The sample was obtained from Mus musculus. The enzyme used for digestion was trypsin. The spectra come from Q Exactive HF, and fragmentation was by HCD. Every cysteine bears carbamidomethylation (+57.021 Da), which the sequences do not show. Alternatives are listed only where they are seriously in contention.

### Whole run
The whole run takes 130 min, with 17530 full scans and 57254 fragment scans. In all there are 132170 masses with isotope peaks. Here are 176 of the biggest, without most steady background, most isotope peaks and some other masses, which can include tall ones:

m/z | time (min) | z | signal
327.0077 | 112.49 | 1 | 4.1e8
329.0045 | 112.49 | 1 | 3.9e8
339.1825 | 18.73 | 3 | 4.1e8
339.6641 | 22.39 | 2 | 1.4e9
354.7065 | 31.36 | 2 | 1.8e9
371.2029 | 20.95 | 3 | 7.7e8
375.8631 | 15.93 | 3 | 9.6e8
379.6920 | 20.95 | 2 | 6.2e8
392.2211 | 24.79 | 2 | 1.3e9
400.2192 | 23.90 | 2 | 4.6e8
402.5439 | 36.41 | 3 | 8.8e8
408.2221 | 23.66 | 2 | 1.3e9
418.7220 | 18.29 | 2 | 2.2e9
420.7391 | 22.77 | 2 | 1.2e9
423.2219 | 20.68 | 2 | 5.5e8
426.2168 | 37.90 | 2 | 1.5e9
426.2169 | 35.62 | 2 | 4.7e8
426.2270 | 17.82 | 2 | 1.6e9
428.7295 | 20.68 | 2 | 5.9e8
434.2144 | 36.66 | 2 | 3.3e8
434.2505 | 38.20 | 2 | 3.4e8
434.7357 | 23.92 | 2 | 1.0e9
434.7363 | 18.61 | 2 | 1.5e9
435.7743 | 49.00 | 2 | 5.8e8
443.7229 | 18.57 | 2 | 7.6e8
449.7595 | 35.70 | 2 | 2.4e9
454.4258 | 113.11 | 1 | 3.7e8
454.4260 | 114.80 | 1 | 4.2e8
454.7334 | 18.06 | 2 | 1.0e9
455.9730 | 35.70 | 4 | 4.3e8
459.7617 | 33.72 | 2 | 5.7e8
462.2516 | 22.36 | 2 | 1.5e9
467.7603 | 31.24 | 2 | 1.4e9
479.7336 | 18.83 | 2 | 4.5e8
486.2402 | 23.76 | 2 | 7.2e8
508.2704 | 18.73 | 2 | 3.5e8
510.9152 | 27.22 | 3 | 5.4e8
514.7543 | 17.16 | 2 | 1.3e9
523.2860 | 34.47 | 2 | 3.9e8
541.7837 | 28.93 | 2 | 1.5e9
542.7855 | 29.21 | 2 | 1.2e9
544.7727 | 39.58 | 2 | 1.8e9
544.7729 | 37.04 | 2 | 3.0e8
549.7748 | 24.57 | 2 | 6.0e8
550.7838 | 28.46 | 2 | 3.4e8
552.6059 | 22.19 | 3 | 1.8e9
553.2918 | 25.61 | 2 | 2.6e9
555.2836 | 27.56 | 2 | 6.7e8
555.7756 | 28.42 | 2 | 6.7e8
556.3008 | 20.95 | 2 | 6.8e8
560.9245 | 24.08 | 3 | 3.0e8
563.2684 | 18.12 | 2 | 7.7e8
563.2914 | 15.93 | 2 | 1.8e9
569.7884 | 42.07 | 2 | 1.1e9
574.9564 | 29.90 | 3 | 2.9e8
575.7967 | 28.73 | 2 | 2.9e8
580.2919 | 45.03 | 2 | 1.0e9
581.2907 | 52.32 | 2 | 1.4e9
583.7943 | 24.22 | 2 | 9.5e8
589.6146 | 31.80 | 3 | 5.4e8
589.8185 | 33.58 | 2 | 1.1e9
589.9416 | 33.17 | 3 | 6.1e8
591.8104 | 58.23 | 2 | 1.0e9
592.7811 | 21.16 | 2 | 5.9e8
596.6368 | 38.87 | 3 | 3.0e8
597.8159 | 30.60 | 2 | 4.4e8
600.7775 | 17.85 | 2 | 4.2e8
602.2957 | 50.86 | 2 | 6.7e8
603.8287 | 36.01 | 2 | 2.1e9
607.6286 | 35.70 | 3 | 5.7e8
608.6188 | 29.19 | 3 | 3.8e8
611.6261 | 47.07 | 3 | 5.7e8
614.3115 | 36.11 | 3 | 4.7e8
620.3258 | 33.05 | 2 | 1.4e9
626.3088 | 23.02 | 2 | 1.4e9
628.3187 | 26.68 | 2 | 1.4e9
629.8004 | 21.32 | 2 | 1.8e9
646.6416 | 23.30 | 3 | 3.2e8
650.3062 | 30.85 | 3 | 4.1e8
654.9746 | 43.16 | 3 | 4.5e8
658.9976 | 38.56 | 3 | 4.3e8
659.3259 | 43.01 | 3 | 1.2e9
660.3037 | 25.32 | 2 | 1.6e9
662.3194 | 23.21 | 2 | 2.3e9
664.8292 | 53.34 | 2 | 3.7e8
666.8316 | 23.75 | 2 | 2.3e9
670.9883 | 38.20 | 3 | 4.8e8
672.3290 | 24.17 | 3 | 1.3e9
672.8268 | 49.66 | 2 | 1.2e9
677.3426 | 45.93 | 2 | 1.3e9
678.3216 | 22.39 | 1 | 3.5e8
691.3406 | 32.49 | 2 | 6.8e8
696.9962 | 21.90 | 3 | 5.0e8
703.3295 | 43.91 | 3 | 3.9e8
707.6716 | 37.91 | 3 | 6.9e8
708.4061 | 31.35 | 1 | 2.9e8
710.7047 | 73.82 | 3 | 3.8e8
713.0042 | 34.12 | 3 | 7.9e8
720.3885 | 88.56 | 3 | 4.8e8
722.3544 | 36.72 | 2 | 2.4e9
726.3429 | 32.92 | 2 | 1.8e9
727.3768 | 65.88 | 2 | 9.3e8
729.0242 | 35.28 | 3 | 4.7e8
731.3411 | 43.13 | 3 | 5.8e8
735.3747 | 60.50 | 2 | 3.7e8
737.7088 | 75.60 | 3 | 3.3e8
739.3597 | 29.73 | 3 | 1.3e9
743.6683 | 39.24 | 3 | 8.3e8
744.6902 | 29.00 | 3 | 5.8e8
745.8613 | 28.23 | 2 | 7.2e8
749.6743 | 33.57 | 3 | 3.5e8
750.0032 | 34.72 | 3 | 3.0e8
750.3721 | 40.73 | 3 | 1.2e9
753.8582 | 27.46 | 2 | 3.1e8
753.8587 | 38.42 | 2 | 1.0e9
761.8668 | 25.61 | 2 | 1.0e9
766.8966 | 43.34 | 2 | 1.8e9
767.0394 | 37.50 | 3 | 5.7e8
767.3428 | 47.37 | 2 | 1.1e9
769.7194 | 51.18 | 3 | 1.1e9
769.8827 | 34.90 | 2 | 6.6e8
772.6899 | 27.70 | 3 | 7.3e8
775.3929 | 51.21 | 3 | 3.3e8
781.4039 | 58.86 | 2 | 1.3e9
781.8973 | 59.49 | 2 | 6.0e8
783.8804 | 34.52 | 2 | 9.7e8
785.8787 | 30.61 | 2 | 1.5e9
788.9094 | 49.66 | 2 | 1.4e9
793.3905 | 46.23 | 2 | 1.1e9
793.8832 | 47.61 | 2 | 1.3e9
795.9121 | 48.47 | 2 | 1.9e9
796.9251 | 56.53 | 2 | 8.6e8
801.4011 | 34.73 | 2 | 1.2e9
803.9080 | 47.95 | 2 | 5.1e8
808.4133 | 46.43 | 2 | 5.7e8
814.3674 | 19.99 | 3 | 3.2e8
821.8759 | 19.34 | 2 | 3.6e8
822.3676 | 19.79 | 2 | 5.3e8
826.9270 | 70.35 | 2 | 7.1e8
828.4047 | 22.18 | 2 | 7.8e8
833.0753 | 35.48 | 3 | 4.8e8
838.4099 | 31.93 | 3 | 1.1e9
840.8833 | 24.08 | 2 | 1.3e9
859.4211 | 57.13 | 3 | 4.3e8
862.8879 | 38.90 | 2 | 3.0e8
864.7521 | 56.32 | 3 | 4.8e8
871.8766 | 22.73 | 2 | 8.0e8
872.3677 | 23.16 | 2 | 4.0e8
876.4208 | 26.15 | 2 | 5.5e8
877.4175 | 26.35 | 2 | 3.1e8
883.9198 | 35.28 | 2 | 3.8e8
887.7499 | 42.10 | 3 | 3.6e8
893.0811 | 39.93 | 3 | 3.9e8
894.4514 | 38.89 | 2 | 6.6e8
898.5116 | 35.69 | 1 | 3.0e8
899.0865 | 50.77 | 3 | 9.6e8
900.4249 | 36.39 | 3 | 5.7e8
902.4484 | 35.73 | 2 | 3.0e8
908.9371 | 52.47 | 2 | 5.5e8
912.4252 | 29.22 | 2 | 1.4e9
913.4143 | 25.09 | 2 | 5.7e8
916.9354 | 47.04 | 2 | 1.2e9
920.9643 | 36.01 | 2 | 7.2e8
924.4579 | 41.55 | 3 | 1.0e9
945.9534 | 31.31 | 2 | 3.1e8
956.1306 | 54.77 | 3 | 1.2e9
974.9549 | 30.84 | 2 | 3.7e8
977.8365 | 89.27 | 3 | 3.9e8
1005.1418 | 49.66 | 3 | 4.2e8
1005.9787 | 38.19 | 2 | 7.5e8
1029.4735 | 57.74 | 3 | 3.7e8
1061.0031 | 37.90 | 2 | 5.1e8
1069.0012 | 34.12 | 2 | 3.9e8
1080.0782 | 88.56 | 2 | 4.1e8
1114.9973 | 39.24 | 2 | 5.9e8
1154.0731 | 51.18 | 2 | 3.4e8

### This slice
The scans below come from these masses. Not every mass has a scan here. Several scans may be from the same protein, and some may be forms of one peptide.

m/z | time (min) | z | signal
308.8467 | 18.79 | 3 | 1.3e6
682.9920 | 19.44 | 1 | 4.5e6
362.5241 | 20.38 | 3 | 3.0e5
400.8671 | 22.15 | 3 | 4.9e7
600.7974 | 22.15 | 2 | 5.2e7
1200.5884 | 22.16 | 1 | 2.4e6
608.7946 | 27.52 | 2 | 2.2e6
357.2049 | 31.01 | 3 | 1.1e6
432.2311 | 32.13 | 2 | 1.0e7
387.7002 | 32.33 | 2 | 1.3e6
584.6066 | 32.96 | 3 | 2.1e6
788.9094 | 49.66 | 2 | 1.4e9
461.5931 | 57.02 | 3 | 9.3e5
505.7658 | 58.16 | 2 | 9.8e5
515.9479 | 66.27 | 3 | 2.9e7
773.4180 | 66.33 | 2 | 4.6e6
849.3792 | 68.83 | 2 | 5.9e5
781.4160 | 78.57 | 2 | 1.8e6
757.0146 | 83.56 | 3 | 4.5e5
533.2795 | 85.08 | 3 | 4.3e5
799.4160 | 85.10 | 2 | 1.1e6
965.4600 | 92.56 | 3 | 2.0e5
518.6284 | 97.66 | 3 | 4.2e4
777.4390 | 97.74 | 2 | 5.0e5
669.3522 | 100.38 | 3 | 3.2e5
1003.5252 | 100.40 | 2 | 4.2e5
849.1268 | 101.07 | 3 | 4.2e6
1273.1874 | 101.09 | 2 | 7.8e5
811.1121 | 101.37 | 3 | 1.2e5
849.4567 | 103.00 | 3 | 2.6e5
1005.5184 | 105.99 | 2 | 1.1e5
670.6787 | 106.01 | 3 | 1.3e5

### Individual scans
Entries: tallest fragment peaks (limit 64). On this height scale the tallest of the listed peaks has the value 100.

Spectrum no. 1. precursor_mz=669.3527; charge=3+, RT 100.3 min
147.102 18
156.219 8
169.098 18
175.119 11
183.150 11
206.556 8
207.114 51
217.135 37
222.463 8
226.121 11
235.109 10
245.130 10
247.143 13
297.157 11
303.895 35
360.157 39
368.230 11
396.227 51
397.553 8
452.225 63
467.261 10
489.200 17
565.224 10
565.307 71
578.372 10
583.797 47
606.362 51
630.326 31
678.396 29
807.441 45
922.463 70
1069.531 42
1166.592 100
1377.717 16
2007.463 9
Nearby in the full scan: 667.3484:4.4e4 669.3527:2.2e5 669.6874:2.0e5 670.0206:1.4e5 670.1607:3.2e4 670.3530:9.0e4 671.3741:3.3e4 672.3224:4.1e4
Fragment assignments: 169.098: internal-PA, 175.119: y1+, 207.114: a2+, 217.135: internal-PF-CO, 226.121: internal-GAP, 235.109: b2+, 245.130: internal-PF, 360.157: internal-PFD, 396.227: internal-PAVGA, 452.225: y3+, 489.200: internal-PFDE, 565.307: y4+, 583.797: y9++, 630.326: b7+, 678.396: y5+, 807.441: y6+, 922.463: y7+, 1069.531: y8+, 1166.592: y9+
Shortlist: {"AYPAVGAPIPFDEILYNR": 0.99}
From: Collagen alpha-1(X) chain (Col10a1, Q05306)

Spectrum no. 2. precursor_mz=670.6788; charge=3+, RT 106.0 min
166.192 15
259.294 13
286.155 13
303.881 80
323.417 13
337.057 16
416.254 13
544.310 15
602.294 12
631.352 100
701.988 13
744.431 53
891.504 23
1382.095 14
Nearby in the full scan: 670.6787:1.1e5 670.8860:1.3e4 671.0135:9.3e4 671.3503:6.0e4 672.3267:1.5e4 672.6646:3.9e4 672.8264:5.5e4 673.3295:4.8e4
Fragment assignments: 286.155: y2-NH3+, 416.254: y3+, 544.310: y4+, 631.352: y5+, 744.431: y6+, 891.504: y7+
Shortlist: {"TSSLEPVFEEFISQLQR": 0.90}
From: Keratin, type II cytoskeletal 1b (Krt77, Q6IFZ6) (or a close relative), a common contaminant

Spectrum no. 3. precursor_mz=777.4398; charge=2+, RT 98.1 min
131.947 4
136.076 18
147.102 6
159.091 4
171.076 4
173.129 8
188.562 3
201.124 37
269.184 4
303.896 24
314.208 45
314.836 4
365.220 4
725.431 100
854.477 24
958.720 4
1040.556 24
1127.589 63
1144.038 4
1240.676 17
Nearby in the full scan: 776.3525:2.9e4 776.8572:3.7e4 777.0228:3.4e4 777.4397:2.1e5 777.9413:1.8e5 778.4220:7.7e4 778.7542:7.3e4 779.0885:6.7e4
Fragment assignments: 159.091: W immonium, 173.129: a2+, 201.124: b2+, 314.208: b3+, 365.220: internal-PPAV, 725.431: y7+, 854.477: y8+, 1040.556: y9+, 1127.589: y10+, 1240.676: y11+
Shortlist: {"SLLISWEPPAVSVR": 0.90}
From: Fibronectin (Fn1, P11276)

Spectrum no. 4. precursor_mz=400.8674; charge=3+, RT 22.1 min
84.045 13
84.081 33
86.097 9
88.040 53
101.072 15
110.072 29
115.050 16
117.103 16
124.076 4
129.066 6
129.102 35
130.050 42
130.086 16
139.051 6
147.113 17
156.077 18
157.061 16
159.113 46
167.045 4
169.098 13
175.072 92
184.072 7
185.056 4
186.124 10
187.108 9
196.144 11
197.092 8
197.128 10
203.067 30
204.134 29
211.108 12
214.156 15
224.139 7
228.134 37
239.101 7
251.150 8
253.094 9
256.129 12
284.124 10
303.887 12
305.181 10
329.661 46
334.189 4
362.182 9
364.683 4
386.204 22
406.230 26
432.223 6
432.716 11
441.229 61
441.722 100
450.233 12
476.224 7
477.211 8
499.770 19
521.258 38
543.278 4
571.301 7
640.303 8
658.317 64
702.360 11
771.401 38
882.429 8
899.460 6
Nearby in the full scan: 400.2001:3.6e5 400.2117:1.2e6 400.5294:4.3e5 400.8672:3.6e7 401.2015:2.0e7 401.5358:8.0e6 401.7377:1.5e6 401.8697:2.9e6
Fragment assignments: 84.045: Q-NH3 immonium, 84.081: K-NH3 immonium, 86.097: L/I immonium, 88.040: a1+, 101.072: Q immonium, 110.072: H immonium, 129.102: y1-H2O+, 130.086: y1-NH3+, 147.113: y1+, 175.072: a2+, 185.056: b2-H2O+, 186.124: y2-H2O+, 187.108: y2-NH3+, 203.067: b2+, 204.134: y2+, 228.134: internal-VQ, 251.150: internal-IH, 253.094: internal-HD, 284.124: b3-H2O+, 305.181: y3+, 329.661: y6++, 386.204: y7++, 406.230: y4+, 441.229: y8-H2O++, 441.722: y8-NH3++, 450.233: y8++, 499.770: y9++, 521.258: y5+, 543.278: b5+, 640.303: y6-H2O+, 658.317: y6+, 771.401: y7+, 882.429: y8-NH3+, 899.460: y8+
Shortlist: {"DSVQIHDTTGK": 0.99}
From: Fibrinogen gamma chain (Fgg, Q8VCM7)

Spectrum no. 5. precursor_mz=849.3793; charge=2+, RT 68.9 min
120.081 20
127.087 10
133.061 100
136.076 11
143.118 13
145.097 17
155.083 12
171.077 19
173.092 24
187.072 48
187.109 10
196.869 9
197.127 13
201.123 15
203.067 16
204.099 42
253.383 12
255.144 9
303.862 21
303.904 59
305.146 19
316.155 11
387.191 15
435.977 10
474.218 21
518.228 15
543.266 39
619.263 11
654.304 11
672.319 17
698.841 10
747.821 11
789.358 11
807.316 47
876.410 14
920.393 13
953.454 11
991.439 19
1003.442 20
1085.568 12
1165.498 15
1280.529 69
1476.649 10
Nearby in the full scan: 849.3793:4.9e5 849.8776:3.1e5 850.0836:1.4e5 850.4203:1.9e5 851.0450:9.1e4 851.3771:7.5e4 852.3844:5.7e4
Fragment assignments: 120.081: F immonium, 133.061: y1+, 145.097: internal-TA-CO, 155.083: internal-TA-H2O, 173.092: internal-TA, 187.072: y2-NH3+, 203.067: internal-DS, 204.099: y2+, 305.146: y3+, 387.191: b4+, 474.218: b5+, 518.228: internal-PTGFD, 654.304: b7-H2O+, 672.319: b7+, 876.410: b9+, 991.439: b10+, 1165.498: b12+, 1280.529: b13+, 1476.649: b15-H2O+
Shortlist: {"TGLDSPTGFDSSDITAN": 0.99}
From: Fibronectin (Fn1, P11276)

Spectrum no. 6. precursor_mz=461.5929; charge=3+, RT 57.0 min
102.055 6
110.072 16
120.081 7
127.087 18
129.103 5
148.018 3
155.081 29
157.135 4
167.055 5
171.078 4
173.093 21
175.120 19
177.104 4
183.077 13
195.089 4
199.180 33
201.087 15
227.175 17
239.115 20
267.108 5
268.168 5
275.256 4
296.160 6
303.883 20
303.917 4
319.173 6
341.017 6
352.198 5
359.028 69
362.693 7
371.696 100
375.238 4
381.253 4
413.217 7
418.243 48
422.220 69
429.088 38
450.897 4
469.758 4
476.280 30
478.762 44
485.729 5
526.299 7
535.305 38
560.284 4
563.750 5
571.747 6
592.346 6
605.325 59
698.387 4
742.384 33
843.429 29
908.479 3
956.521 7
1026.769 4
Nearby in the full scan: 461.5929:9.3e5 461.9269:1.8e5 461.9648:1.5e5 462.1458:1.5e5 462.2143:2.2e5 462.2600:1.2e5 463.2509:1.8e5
Fragment assignments: 102.055: a1+, 110.072: H immonium, 173.093: a2+, 175.120: y1+, 183.077: b2-H2O+, 199.180: internal-LL-CO, 201.087: b2+, 227.175: internal-LL, 239.115: internal-TH, 267.108: internal-HE, 296.160: b3-H2O+, 352.198: internal-LTH, 362.693: y6-H2O++, 371.696: y6++, 375.238: y3+, 413.217: y7-H2O++, 422.220: y7++, 469.758: y8-H2O++, 476.280: y4+, 478.762: y8++, 526.299: y9-H2O++, 535.305: y9++, 605.325: y5+, 742.384: y6+, 843.429: y7+, 956.521: y8+
Shortlist: {"EALLLTHETSIR": 0.99}
From: Fibrinogen gamma chain (Fgg, Q8VCM7)

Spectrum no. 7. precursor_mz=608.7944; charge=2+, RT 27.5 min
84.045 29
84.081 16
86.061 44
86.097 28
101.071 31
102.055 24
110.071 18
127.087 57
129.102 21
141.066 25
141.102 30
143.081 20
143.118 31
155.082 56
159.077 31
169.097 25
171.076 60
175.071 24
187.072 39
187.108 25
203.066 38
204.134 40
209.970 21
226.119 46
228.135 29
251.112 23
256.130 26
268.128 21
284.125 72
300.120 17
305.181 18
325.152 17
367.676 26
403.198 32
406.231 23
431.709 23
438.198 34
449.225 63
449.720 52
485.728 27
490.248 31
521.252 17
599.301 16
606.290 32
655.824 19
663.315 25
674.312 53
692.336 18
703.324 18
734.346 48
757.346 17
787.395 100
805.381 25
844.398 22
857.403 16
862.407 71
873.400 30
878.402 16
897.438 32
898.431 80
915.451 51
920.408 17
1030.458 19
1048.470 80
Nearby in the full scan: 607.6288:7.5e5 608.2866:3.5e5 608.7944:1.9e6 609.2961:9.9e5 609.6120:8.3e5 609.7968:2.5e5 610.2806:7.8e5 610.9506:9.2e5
Against scan 4, this peptide measures about 15.99 Da heavier. Recurring here: scan 4's b2+, y2+, y3+, y4+ and y5+. Moved by the same mass: that scan's y6+ to 674.312, y7+ to 787.395, y8+ to 915.451.
Fragment assignments: 84.045: Q-NH3 immonium, 84.081: K-NH3 immonium, 86.097: L/I immonium, 101.071: Q immonium, 110.071: H immonium, 129.102: y1-H2O+, 175.071: a2+, 187.108: y2-NH3+, 203.066: b2+, 204.134: y2+, 284.125: b3-H2O+, 305.181: y3+, 406.231: y4+, 449.225: y8-H2O++, 449.720: y8-NH3++, 521.252: y5+, 674.312: y6+, 787.395: y7+, 897.438: y8-H2O+, 898.431: y8-NH3+, 915.451: y8+
Shortlist: {"DSVQIH[Oxidation]DTTGK": 0.90}
From: Fibrinogen gamma chain (Fgg, Q8VCM7)

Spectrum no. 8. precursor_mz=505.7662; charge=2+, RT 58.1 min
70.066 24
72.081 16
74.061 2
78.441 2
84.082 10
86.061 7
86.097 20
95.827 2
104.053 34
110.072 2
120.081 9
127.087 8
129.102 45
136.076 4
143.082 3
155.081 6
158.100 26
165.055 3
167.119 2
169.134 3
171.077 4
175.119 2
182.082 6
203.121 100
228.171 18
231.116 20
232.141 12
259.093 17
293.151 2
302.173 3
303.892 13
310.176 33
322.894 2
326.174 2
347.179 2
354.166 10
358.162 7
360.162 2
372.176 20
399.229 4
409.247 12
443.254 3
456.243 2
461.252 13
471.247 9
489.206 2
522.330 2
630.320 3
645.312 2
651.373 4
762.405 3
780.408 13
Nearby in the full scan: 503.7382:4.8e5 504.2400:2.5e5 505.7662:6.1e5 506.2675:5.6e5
Fragment assignments: 72.081: V immonium, 84.082: K-NH3 immonium, 86.097: L/I immonium, 104.053: M immonium, 136.076: Y immonium, 182.082: y1+, 203.121: a2+, 228.171: internal-VK, 231.116: b2+, 259.093: internal-EE, 293.151: y2-NH3+, 310.176: y2+, 354.166: internal-EEI-H2O, 358.162: internal-VEE, 360.162: b3+, 372.176: internal-EEI, 409.247: y3+, 471.247: internal-VEEI, 489.206: b4+, 522.330: y4+, 651.373: y5+, 762.405: y6-H2O+, 780.408: y6+
Shortlist: {"MVEEIVKY": 0.99}
From: Fibrinogen gamma chain (Fgg, Q8VCM7)

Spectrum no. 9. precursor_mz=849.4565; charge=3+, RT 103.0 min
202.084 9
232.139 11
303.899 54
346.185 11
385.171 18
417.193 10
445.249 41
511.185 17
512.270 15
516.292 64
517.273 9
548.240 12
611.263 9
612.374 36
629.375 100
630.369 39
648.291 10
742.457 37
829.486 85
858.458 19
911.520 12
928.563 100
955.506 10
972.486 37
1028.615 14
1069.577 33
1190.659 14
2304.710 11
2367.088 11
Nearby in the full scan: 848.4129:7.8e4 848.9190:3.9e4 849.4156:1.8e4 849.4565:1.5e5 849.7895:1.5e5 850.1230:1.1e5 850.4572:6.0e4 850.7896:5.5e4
Fragment assignments: 232.139: y2+, 346.185: y3+, 385.171: internal-PGTE, 417.193: b4+, 445.249: y4+, 512.270: b5-H2O+, 516.292: y5+, 629.375: y6+, 742.457: y7+, 829.486: y8+, 858.458: b8+, 911.520: y9-NH3+, 928.563: y9+, 972.486: b9+
Shortlist: {"N[Deamidated]SITLTNLNPGTEYVVSIIAVNGR": 0.80, "NSITLTN[Deamidated]LNPGTEYVVSIIAVNGR": 0.05, "another sequence or form": 0.15}
From: Fibronectin (Fn1, P11276)

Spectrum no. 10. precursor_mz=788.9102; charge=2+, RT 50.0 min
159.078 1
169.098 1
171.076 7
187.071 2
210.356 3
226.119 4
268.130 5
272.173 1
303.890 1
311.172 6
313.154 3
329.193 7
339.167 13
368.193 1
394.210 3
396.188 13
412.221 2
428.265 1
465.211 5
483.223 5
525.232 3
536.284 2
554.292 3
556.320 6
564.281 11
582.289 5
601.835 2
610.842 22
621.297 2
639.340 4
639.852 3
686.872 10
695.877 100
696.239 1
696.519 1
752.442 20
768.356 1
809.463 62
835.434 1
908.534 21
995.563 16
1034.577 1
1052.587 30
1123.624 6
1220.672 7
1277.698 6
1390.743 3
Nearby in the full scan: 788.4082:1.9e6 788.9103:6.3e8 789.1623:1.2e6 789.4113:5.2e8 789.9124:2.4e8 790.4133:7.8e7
Fragment assignments: -
Shortlist: no reliable match

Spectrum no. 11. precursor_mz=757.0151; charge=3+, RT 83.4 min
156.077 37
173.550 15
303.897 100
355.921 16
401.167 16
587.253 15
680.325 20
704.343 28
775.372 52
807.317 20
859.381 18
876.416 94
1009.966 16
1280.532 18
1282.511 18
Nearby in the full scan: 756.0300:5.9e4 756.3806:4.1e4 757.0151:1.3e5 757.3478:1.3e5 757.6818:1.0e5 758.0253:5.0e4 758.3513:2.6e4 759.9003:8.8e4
Against scan 5, this peptide measures about 571.28 Da heavier. Shared peaks include that scan's b9+ and b13+. Shifted by that mass: that scan's y1+ to 704.343 (y6+ here), y2+ to 775.372 (y7+ here).
Fragment assignments: 156.077: y1+, 401.167: internal-DSPT, 704.343: y6+, 775.372: y7+, 859.381: y8-NH3+, 876.416: b9+, 1280.532: b13+
Shortlist: {"TGLDSPTGFDSSDITANSFTVH": 0.60, "another sequence or form": 0.40}
From: Fibronectin (Fn1, P11276), if the peptide is right

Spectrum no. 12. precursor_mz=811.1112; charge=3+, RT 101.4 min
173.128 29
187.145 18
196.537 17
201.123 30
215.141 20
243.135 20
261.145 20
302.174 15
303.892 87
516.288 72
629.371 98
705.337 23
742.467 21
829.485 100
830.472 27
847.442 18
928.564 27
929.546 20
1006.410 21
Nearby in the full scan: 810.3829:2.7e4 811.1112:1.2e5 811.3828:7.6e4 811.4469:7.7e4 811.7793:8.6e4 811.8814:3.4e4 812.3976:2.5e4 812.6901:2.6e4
Fragment assignments: 173.128: a2+, 201.123: b2+, 302.174: b3+, 516.288: y5+, 629.371: y6+, 742.467: y7+, 829.485: y8+, 928.564: y9+
Shortlist: {"SITLTNLNPGTEYVVSIIAVNGR": 0.90}
From: Fibronectin (Fn1, P11276)

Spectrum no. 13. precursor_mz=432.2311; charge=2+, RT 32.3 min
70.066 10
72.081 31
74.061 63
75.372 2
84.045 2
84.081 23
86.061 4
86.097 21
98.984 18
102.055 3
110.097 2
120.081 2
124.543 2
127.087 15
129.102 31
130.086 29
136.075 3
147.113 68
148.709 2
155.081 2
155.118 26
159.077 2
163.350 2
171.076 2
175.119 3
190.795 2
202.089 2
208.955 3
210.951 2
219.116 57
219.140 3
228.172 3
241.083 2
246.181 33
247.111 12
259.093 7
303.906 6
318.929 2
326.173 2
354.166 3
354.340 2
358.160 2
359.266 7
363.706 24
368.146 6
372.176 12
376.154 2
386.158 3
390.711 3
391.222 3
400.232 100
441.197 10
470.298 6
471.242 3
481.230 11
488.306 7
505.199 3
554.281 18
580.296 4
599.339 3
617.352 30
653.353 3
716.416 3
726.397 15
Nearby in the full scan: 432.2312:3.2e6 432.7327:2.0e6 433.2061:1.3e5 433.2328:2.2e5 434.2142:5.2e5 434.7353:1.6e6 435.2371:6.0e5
Fragment assignments: 72.081: V immonium, 84.045: E-H2O immonium, 84.081: K-NH3 immonium, 86.097: L/I immonium, 102.055: E immonium, 129.102: y1-H2O+, 130.086: y1-NH3+, 147.113: y1+, 219.116: a2+, 228.172: y2-H2O+, 246.181: y2+, 247.111: b2+, 354.166: internal-EEI-H2O, 358.160: internal-VEE, 359.266: y3+, 372.176: internal-EEI, 376.154: b3+, 400.232: precursor-CH4SO++, 441.197: b4-CH4SO+, 470.298: y4-H2O+, 471.242: internal-VEEI, 488.306: y4+, 505.199: b4+, 554.281: b5-CH4SO+, 599.339: y5-H2O+, 617.352: y5+, 653.353: b6-CH4SO+, 716.416: y6+
Shortlist: {"M[Oxidation]VEEIVK": 0.99}
From: Fibrinogen gamma chain (Fgg, Q8VCM7)

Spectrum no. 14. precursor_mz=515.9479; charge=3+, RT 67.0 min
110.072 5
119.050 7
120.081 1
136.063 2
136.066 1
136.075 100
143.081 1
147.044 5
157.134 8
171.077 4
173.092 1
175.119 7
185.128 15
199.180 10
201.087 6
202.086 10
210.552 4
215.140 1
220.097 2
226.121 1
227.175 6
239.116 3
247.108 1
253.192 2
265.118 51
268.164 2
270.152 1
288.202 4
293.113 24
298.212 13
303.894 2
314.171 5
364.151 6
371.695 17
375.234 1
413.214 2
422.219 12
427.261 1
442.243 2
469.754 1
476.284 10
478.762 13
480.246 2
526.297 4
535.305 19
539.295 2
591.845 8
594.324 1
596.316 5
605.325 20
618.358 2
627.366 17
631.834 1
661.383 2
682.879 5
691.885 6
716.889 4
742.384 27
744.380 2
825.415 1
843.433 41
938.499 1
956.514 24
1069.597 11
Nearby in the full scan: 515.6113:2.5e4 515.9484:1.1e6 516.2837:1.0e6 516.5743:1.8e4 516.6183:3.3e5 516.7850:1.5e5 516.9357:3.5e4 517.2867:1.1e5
Compared with scan 6, the neutral mass is about 163.07 Da heavier. The peaks in common include scan 6's y5+, y6+, y6++, y7+, y7++, y8+, y8++ and y9++. Shifted by that mass: that scan's b2+ to 364.151 (b3+ here).
Fragment assignments: 110.072: H immonium, 136.075: Y immonium, 157.134: internal-AL-CO, 173.092: internal-EA-CO, 175.119: y1+, 185.128: internal-AL, 199.180: internal-LL-CO, 201.087: internal-EA, 215.140: internal-LT, 227.175: internal-LL, 265.118: a2+, 288.202: y2+, 293.113: b2+, 298.212: internal-ALL, 314.171: internal-EAL, 364.151: b3+, 371.695: y6++, 375.234: y3+, 413.214: y7-H2O++, 422.219: y7++, 469.754: y8-H2O++, 476.284: y4+, 478.762: y8++, 526.297: y9-H2O++, 535.305: y9++, 591.845: y10++, 605.325: y5+, 618.358: y11-H2O++, 627.366: y11++, 682.879: y12-H2O++, 691.885: y12++, 742.384: y6+, 825.415: y7-H2O+, 843.433: y7+, 938.499: y8-H2O+, 956.514: y8+, 1069.597: y9+
Shortlist: {"YEALLLTHETSIR": 0.99}
From: Fibrinogen gamma chain (Fgg, Q8VCM7)

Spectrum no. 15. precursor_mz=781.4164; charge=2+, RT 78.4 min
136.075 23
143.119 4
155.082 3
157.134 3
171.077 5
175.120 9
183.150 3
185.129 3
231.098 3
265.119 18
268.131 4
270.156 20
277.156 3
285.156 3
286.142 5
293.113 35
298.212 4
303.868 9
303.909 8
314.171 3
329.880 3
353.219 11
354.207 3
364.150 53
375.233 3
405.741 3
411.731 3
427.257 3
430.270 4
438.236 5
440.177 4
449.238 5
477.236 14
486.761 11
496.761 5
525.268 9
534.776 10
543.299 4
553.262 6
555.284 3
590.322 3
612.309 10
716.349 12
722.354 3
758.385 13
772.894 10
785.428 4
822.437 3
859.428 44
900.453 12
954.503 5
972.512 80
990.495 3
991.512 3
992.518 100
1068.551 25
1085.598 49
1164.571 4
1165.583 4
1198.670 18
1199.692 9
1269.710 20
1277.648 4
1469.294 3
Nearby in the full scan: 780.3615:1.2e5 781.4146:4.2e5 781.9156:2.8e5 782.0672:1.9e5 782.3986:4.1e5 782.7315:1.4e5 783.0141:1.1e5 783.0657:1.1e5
Compared with scan 14, the neutral mass is about 16.00 Da heavier. Recurring here: scan 14's b2+, b3+, y1+ and y3+. Shifted by that mass, divided by the ion's charge: that scan's y6+ to 758.385, y7+ to 859.428, y8+ to 972.512, y8++ to 486.761, y9+ to 1085.598.
Fragment assignments: 136.075: Y immonium, 157.134: internal-AL-CO, 175.120: y1+, 185.129: internal-AL, 231.098: internal-ET, 265.119: a2+, 293.113: b2+, 298.212: internal-ALL, 314.171: internal-EAL, 364.150: b3+, 375.233: y3+, 427.257: internal-EALL, 449.238: a4+, 477.236: b4+, 486.761: y8++, 534.776: b9-H2O++, 543.299: y9++, 590.322: b5+, 758.385: y6+, 772.894: precursor-NH3++, 859.428: y7+, 954.503: y8-H2O+, 972.512: y8+, 1068.551: b9-H2O+, 1085.598: y9+, 1198.670: y10+, 1269.710: y11+
Shortlist: {"YEALLLTH[Oxidation]ETSIR": 0.70, "another sequence or form": 0.30}
From: Fibrinogen gamma chain (Fgg, Q8VCM7), if the peptide is right

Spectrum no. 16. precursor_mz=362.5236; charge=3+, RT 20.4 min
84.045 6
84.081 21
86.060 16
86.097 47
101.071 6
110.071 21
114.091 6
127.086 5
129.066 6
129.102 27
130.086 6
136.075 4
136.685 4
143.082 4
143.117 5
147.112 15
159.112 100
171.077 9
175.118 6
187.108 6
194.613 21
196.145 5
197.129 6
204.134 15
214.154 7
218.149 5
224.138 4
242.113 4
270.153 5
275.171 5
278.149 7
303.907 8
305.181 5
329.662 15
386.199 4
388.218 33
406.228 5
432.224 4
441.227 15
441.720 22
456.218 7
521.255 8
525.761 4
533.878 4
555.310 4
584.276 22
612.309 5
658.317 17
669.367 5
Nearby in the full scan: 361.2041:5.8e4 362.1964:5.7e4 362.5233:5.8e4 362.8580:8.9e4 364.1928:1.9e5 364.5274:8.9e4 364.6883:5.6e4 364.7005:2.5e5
Against scan 4, this peptide measures about 115.03 Da lighter. Recurring here: scan 4's y1+, y2+, y3+, y4+, y5+, y6+, y6++ and y7++.
Fragment assignments: 84.045: Q-NH3 immonium, 84.081: K-NH3 immonium, 86.097: L/I immonium, 101.071: Q immonium, 110.071: H immonium, 129.102: y1-H2O+, 130.086: y1-NH3+, 147.112: y1+, 159.112: a2+, 187.108: b2+, 194.613: y4-H2O++, 204.134: y2+, 305.181: y3+, 329.662: y6++, 386.199: y7++, 388.218: y4-H2O+, 406.228: y4+, 441.227: y8-H2O++, 441.720: b8++, 521.255: y5+, 658.317: y6+
Shortlist: {"SVQIHDTTGK": 0.99}
From: Fibrinogen gamma chain (Fgg, Q8VCM7)

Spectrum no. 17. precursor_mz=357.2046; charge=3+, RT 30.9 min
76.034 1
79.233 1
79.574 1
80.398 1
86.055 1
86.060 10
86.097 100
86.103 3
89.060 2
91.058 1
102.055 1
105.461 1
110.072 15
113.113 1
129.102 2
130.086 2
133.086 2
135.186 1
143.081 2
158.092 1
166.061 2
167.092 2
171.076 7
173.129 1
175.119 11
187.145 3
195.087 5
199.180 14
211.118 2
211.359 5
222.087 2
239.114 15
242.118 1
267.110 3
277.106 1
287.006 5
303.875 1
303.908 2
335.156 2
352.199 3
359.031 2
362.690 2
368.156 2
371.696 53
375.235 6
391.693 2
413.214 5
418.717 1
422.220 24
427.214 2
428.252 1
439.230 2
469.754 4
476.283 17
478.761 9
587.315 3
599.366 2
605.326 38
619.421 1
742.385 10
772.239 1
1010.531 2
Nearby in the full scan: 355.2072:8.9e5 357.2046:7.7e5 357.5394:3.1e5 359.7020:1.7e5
Relative to scan 6, this peptide measures about 313.16 Da lighter. Recurring here: that scan's y1+, y3+, y4+, y5+, y6+, y6++, y7++ and y8++.
Fragment assignments: 86.097: L/I immonium, 102.055: E immonium, 110.072: H immonium, 158.092: y1-NH3+, 175.119: y1+, 199.180: a2+, 211.118: internal-TH-CO, 239.114: internal-TH, 267.110: internal-HE, 352.199: internal-LTH, 362.690: y6-H2O++, 368.156: internal-THE, 371.696: y6++, 375.235: y3+, 413.214: y7-H2O++, 422.220: y7++, 469.754: y8-H2O++, 476.283: y4+, 478.761: y8++, 587.315: y5-H2O+, 605.326: y5+, 742.385: y6+
Shortlist: {"LLTHETSIR": 0.99}
From: Fibrinogen gamma chain (Fgg, Q8VCM7)

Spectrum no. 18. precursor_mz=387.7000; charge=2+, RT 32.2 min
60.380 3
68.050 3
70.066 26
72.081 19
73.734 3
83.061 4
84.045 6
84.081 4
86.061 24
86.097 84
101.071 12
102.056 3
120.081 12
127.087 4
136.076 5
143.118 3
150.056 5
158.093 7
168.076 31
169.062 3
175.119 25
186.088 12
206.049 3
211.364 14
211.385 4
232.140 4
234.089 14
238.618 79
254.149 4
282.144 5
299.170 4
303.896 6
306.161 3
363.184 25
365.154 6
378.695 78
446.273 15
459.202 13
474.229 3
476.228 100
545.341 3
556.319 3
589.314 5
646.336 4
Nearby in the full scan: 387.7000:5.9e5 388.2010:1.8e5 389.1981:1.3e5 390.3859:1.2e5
Fragment assignments: 70.066: P immonium, 84.045: Q-NH3 immonium, 86.097: L/I immonium, 101.071: a1+, 158.093: a2+, 168.076: b2-H2O+, 169.062: b2-NH3+, 175.119: y1+, 186.088: b2+, 238.618: y4++, 282.144: b3-NH3+, 299.170: b3+, 306.161: y2+, 363.184: y3+, 378.695: precursor-H2O++, 459.202: y4-NH3+, 476.228: y4+, 589.314: y5+, 646.336: y6+
Shortlist: {"QGLP[Oxidation]GMR": 0.90}
From: Collagen, type XVI, alpha 1 (Col16a1, A3KFV7)

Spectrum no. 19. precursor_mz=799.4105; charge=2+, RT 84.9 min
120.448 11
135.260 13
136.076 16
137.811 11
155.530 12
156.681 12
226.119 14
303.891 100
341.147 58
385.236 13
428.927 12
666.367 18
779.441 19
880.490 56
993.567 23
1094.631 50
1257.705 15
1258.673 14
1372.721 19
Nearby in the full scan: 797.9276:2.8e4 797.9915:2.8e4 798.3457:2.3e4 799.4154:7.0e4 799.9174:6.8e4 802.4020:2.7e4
Fragment assignments: 136.076: Y immonium, 226.119: b3+, 341.147: b4+, 666.367: y6+, 779.441: y7+, 880.490: y8+, 993.567: y9+, 1094.631: y10+, 1257.705: y11+, 1372.721: y12+
Shortlist: {"PGADYTITLYAVTGR": 0.90}
From: Fibronectin (Fn1, P11276)

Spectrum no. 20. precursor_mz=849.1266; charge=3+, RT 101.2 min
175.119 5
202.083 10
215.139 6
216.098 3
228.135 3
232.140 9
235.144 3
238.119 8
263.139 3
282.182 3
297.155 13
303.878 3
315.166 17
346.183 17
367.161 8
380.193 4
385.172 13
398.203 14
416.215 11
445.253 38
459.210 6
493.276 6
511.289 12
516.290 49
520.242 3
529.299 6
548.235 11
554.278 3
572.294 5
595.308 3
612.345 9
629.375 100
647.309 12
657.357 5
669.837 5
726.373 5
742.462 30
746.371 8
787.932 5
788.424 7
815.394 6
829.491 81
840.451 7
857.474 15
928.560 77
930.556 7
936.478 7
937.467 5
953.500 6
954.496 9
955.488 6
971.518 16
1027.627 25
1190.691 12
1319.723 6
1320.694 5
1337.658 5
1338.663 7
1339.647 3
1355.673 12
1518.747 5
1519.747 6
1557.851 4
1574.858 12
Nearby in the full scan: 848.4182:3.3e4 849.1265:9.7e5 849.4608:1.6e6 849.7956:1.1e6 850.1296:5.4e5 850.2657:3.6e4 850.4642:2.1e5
Compared with scan 12, the neutral mass is about 114.05 Da heavier. The peaks in common include that scan's y5+, y6+, y7+, y8+ and y9+. Moved by the same mass: scan 12's b2+ to 315.166 (b3+ here), b3+ to 416.215 (b4+ here).
Fragment assignments: 175.119: y1+, 202.083: b2+, 215.139: internal-IT, 216.098: internal-TN, 228.135: internal-NL, 232.140: y2+, 235.144: internal-YV-CO, 263.139: internal-YV, 297.155: b3-H2O+, 315.166: b3+, 346.183: y3+, 385.172: internal-PGTE, 398.203: b4-H2O+, 416.215: b4+, 445.253: y4+, 511.289: b5-H2O+, 516.290: y5+, 529.299: b5+, 548.235: internal-PGTEY, 629.375: y6+, 647.309: internal-PGTEYV, 726.373: b7-H2O+, 742.462: y7+, 787.932: y15++, 829.491: y8+, 840.451: b8-NH3+, 857.474: b8+, 928.560: y9+, 953.500: b9-H2O+, 954.496: b9-NH3+, 971.518: b9+, 1027.627: y10+, 1190.691: y11+, 1319.723: y12+, 1338.663: b13-NH3+, 1355.673: b13+, 1518.747: b14+, 1519.747: b14+ 13C, 1574.858: y15+
Shortlist: {"NSITLTNLNPGTEYVVSIIAVNGR": 0.99}
From: Fibronectin (Fn1, P11276)

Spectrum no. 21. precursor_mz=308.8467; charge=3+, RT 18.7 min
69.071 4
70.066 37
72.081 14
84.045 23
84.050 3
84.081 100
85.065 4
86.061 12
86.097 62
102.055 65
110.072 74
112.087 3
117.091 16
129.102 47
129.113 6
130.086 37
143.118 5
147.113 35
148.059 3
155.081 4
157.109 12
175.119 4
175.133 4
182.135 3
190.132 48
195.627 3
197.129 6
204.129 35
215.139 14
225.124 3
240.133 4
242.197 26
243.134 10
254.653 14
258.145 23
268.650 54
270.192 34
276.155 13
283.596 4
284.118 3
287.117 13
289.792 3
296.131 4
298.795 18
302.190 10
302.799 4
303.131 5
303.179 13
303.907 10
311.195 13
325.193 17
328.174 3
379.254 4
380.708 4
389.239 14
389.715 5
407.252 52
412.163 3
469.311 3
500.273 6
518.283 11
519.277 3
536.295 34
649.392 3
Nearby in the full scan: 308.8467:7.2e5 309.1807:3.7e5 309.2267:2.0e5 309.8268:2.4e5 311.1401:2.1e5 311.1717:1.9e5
Fragment assignments: 84.045: E-H2O immonium, 84.081: K-NH3 immonium, 86.097: L/I immonium, 102.055: E immonium, 110.072: H immonium, 112.087: R-NH3 immonium, 129.102: y1-H2O+, 129.113: a1+, 130.086: y1-NH3+, 147.113: y1+, 204.129: b3++, 215.139: internal-EL-CO, 225.124: internal-EL-H2O, 242.197: a2+, 243.134: internal-EL, 258.145: y2-H2O+, 268.650: b4++, 270.192: b2+, 276.155: y2+, 325.193: b5++, 328.174: y5++, 379.254: a3+, 380.708: b6-H2O++, 389.239: y3+, 389.715: b6++, 407.252: b3+, 500.273: y4-H2O+, 518.283: y4+, 536.295: b4+
Shortlist: {"RIHELEK": 0.98}
From: Myosin-1 (Myh1, Q5SX40) (or a close relative)

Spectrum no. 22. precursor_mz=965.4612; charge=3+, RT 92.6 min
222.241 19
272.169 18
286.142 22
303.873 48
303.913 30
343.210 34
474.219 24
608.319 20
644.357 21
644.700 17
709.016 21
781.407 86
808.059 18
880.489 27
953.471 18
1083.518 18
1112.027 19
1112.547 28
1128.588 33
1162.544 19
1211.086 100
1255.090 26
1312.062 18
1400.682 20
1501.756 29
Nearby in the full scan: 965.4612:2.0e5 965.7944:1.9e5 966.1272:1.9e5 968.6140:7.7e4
Fragment assignments: 272.169: y2+, 286.142: internal-GLD, 343.210: y3+, 474.219: b5+, 608.319: y10++, 644.357: y5+, 781.407: y6+, 880.489: y7+, 1083.518: y19++, 1112.027: y20++, 1128.588: y9+, 1162.544: y21++, 1211.086: y22++, 1400.682: y12+, 1501.756: y13+
Shortlist: {"TGLDSPTGFDSSDITANSFTVHW[Oxidation]VAPR": 0.70, "another sequence or form": 0.30}
From: Fibronectin (Fn1, P11276), if the peptide is right

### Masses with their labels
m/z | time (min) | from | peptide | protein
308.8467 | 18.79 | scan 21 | RIHELEK | Myh1 (or a close relative)
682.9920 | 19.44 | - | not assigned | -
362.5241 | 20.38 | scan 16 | SVQIHDTTGK | Fgg
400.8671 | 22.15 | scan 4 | DSVQIHDTTGK | Fgg
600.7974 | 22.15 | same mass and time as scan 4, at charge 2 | DSVQIHDTTGK | Fgg
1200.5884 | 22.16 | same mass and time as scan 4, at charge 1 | DSVQIHDTTGK | Fgg
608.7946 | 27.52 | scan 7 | DSVQIH[Oxidation]DTTGK | Fgg
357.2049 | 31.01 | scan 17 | LLTHETSIR | Fgg
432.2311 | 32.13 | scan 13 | M[Oxidation]VEEIVK | Fgg
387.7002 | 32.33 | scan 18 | QGLP[Oxidation]GMR | Col16a1
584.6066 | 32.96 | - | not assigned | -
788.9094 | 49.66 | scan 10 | not assigned | -
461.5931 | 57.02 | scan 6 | EALLLTHETSIR | Fgg
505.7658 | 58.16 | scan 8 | MVEEIVKY | Fgg
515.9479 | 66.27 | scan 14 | YEALLLTHETSIR | Fgg
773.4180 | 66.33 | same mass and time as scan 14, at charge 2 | YEALLLTHETSIR | Fgg
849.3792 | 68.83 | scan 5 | TGLDSPTGFDSSDITAN | Fn1
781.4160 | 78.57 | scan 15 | YEALLLTH[Oxidation]ETSIR (uncertain) | Fgg, if the peptide is right
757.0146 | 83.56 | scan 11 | TGLDSPTGFDSSDITANSFTVH (uncertain) | Fn1, if the peptide is right
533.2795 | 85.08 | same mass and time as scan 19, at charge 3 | PGADYTITLYAVTGR | Fn1
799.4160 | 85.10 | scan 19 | PGADYTITLYAVTGR | Fn1
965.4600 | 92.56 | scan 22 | TGLDSPTGFDSSDITANSFTVHW[Oxidation]VAPR (uncertain) | Fn1, if the peptide is right
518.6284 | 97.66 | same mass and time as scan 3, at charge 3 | SLLISWEPPAVSVR | Fn1
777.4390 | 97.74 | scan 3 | SLLISWEPPAVSVR | Fn1
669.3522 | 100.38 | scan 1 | AYPAVGAPIPFDEILYNR | Col10a1
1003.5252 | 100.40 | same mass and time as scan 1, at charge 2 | AYPAVGAPIPFDEILYNR | Col10a1
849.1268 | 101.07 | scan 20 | NSITLTNLNPGTEYVVSIIAVNGR | Fn1
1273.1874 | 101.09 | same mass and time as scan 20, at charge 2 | NSITLTNLNPGTEYVVSIIAVNGR | Fn1
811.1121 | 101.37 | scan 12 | SITLTNLNPGTEYVVSIIAVNGR | Fn1
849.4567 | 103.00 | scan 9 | N[Deamidated]SITLTNLNPGTEYVVSIIAVNGR (site uncertain) | Fn1
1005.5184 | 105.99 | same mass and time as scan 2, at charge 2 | TSSLEPVFEEFISQLQR | Krt77 (or a close relative), a contaminant
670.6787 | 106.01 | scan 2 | TSSLEPVFEEFISQLQR | Krt77 (or a close relative), a contaminant

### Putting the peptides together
- Scans 3, 5, 9, 12, 19 and 20: 5 peptides of Fibronectin (Fn1, P11276). These scans cover residues 1446-1462, 1501-1524, 1553-1566 and 1600-1614 of its 2477 residues. Scans 11 and 22 may belong here too.
- Scans 4, 6, 7, 8, 13, 14, 16 and 17: 7 peptides of Fibrinogen gamma chain (Fgg, Q8VCM7). These scans cover residues 114-133 and 166-176 of its 436 residues. Scan 15 may belong here too.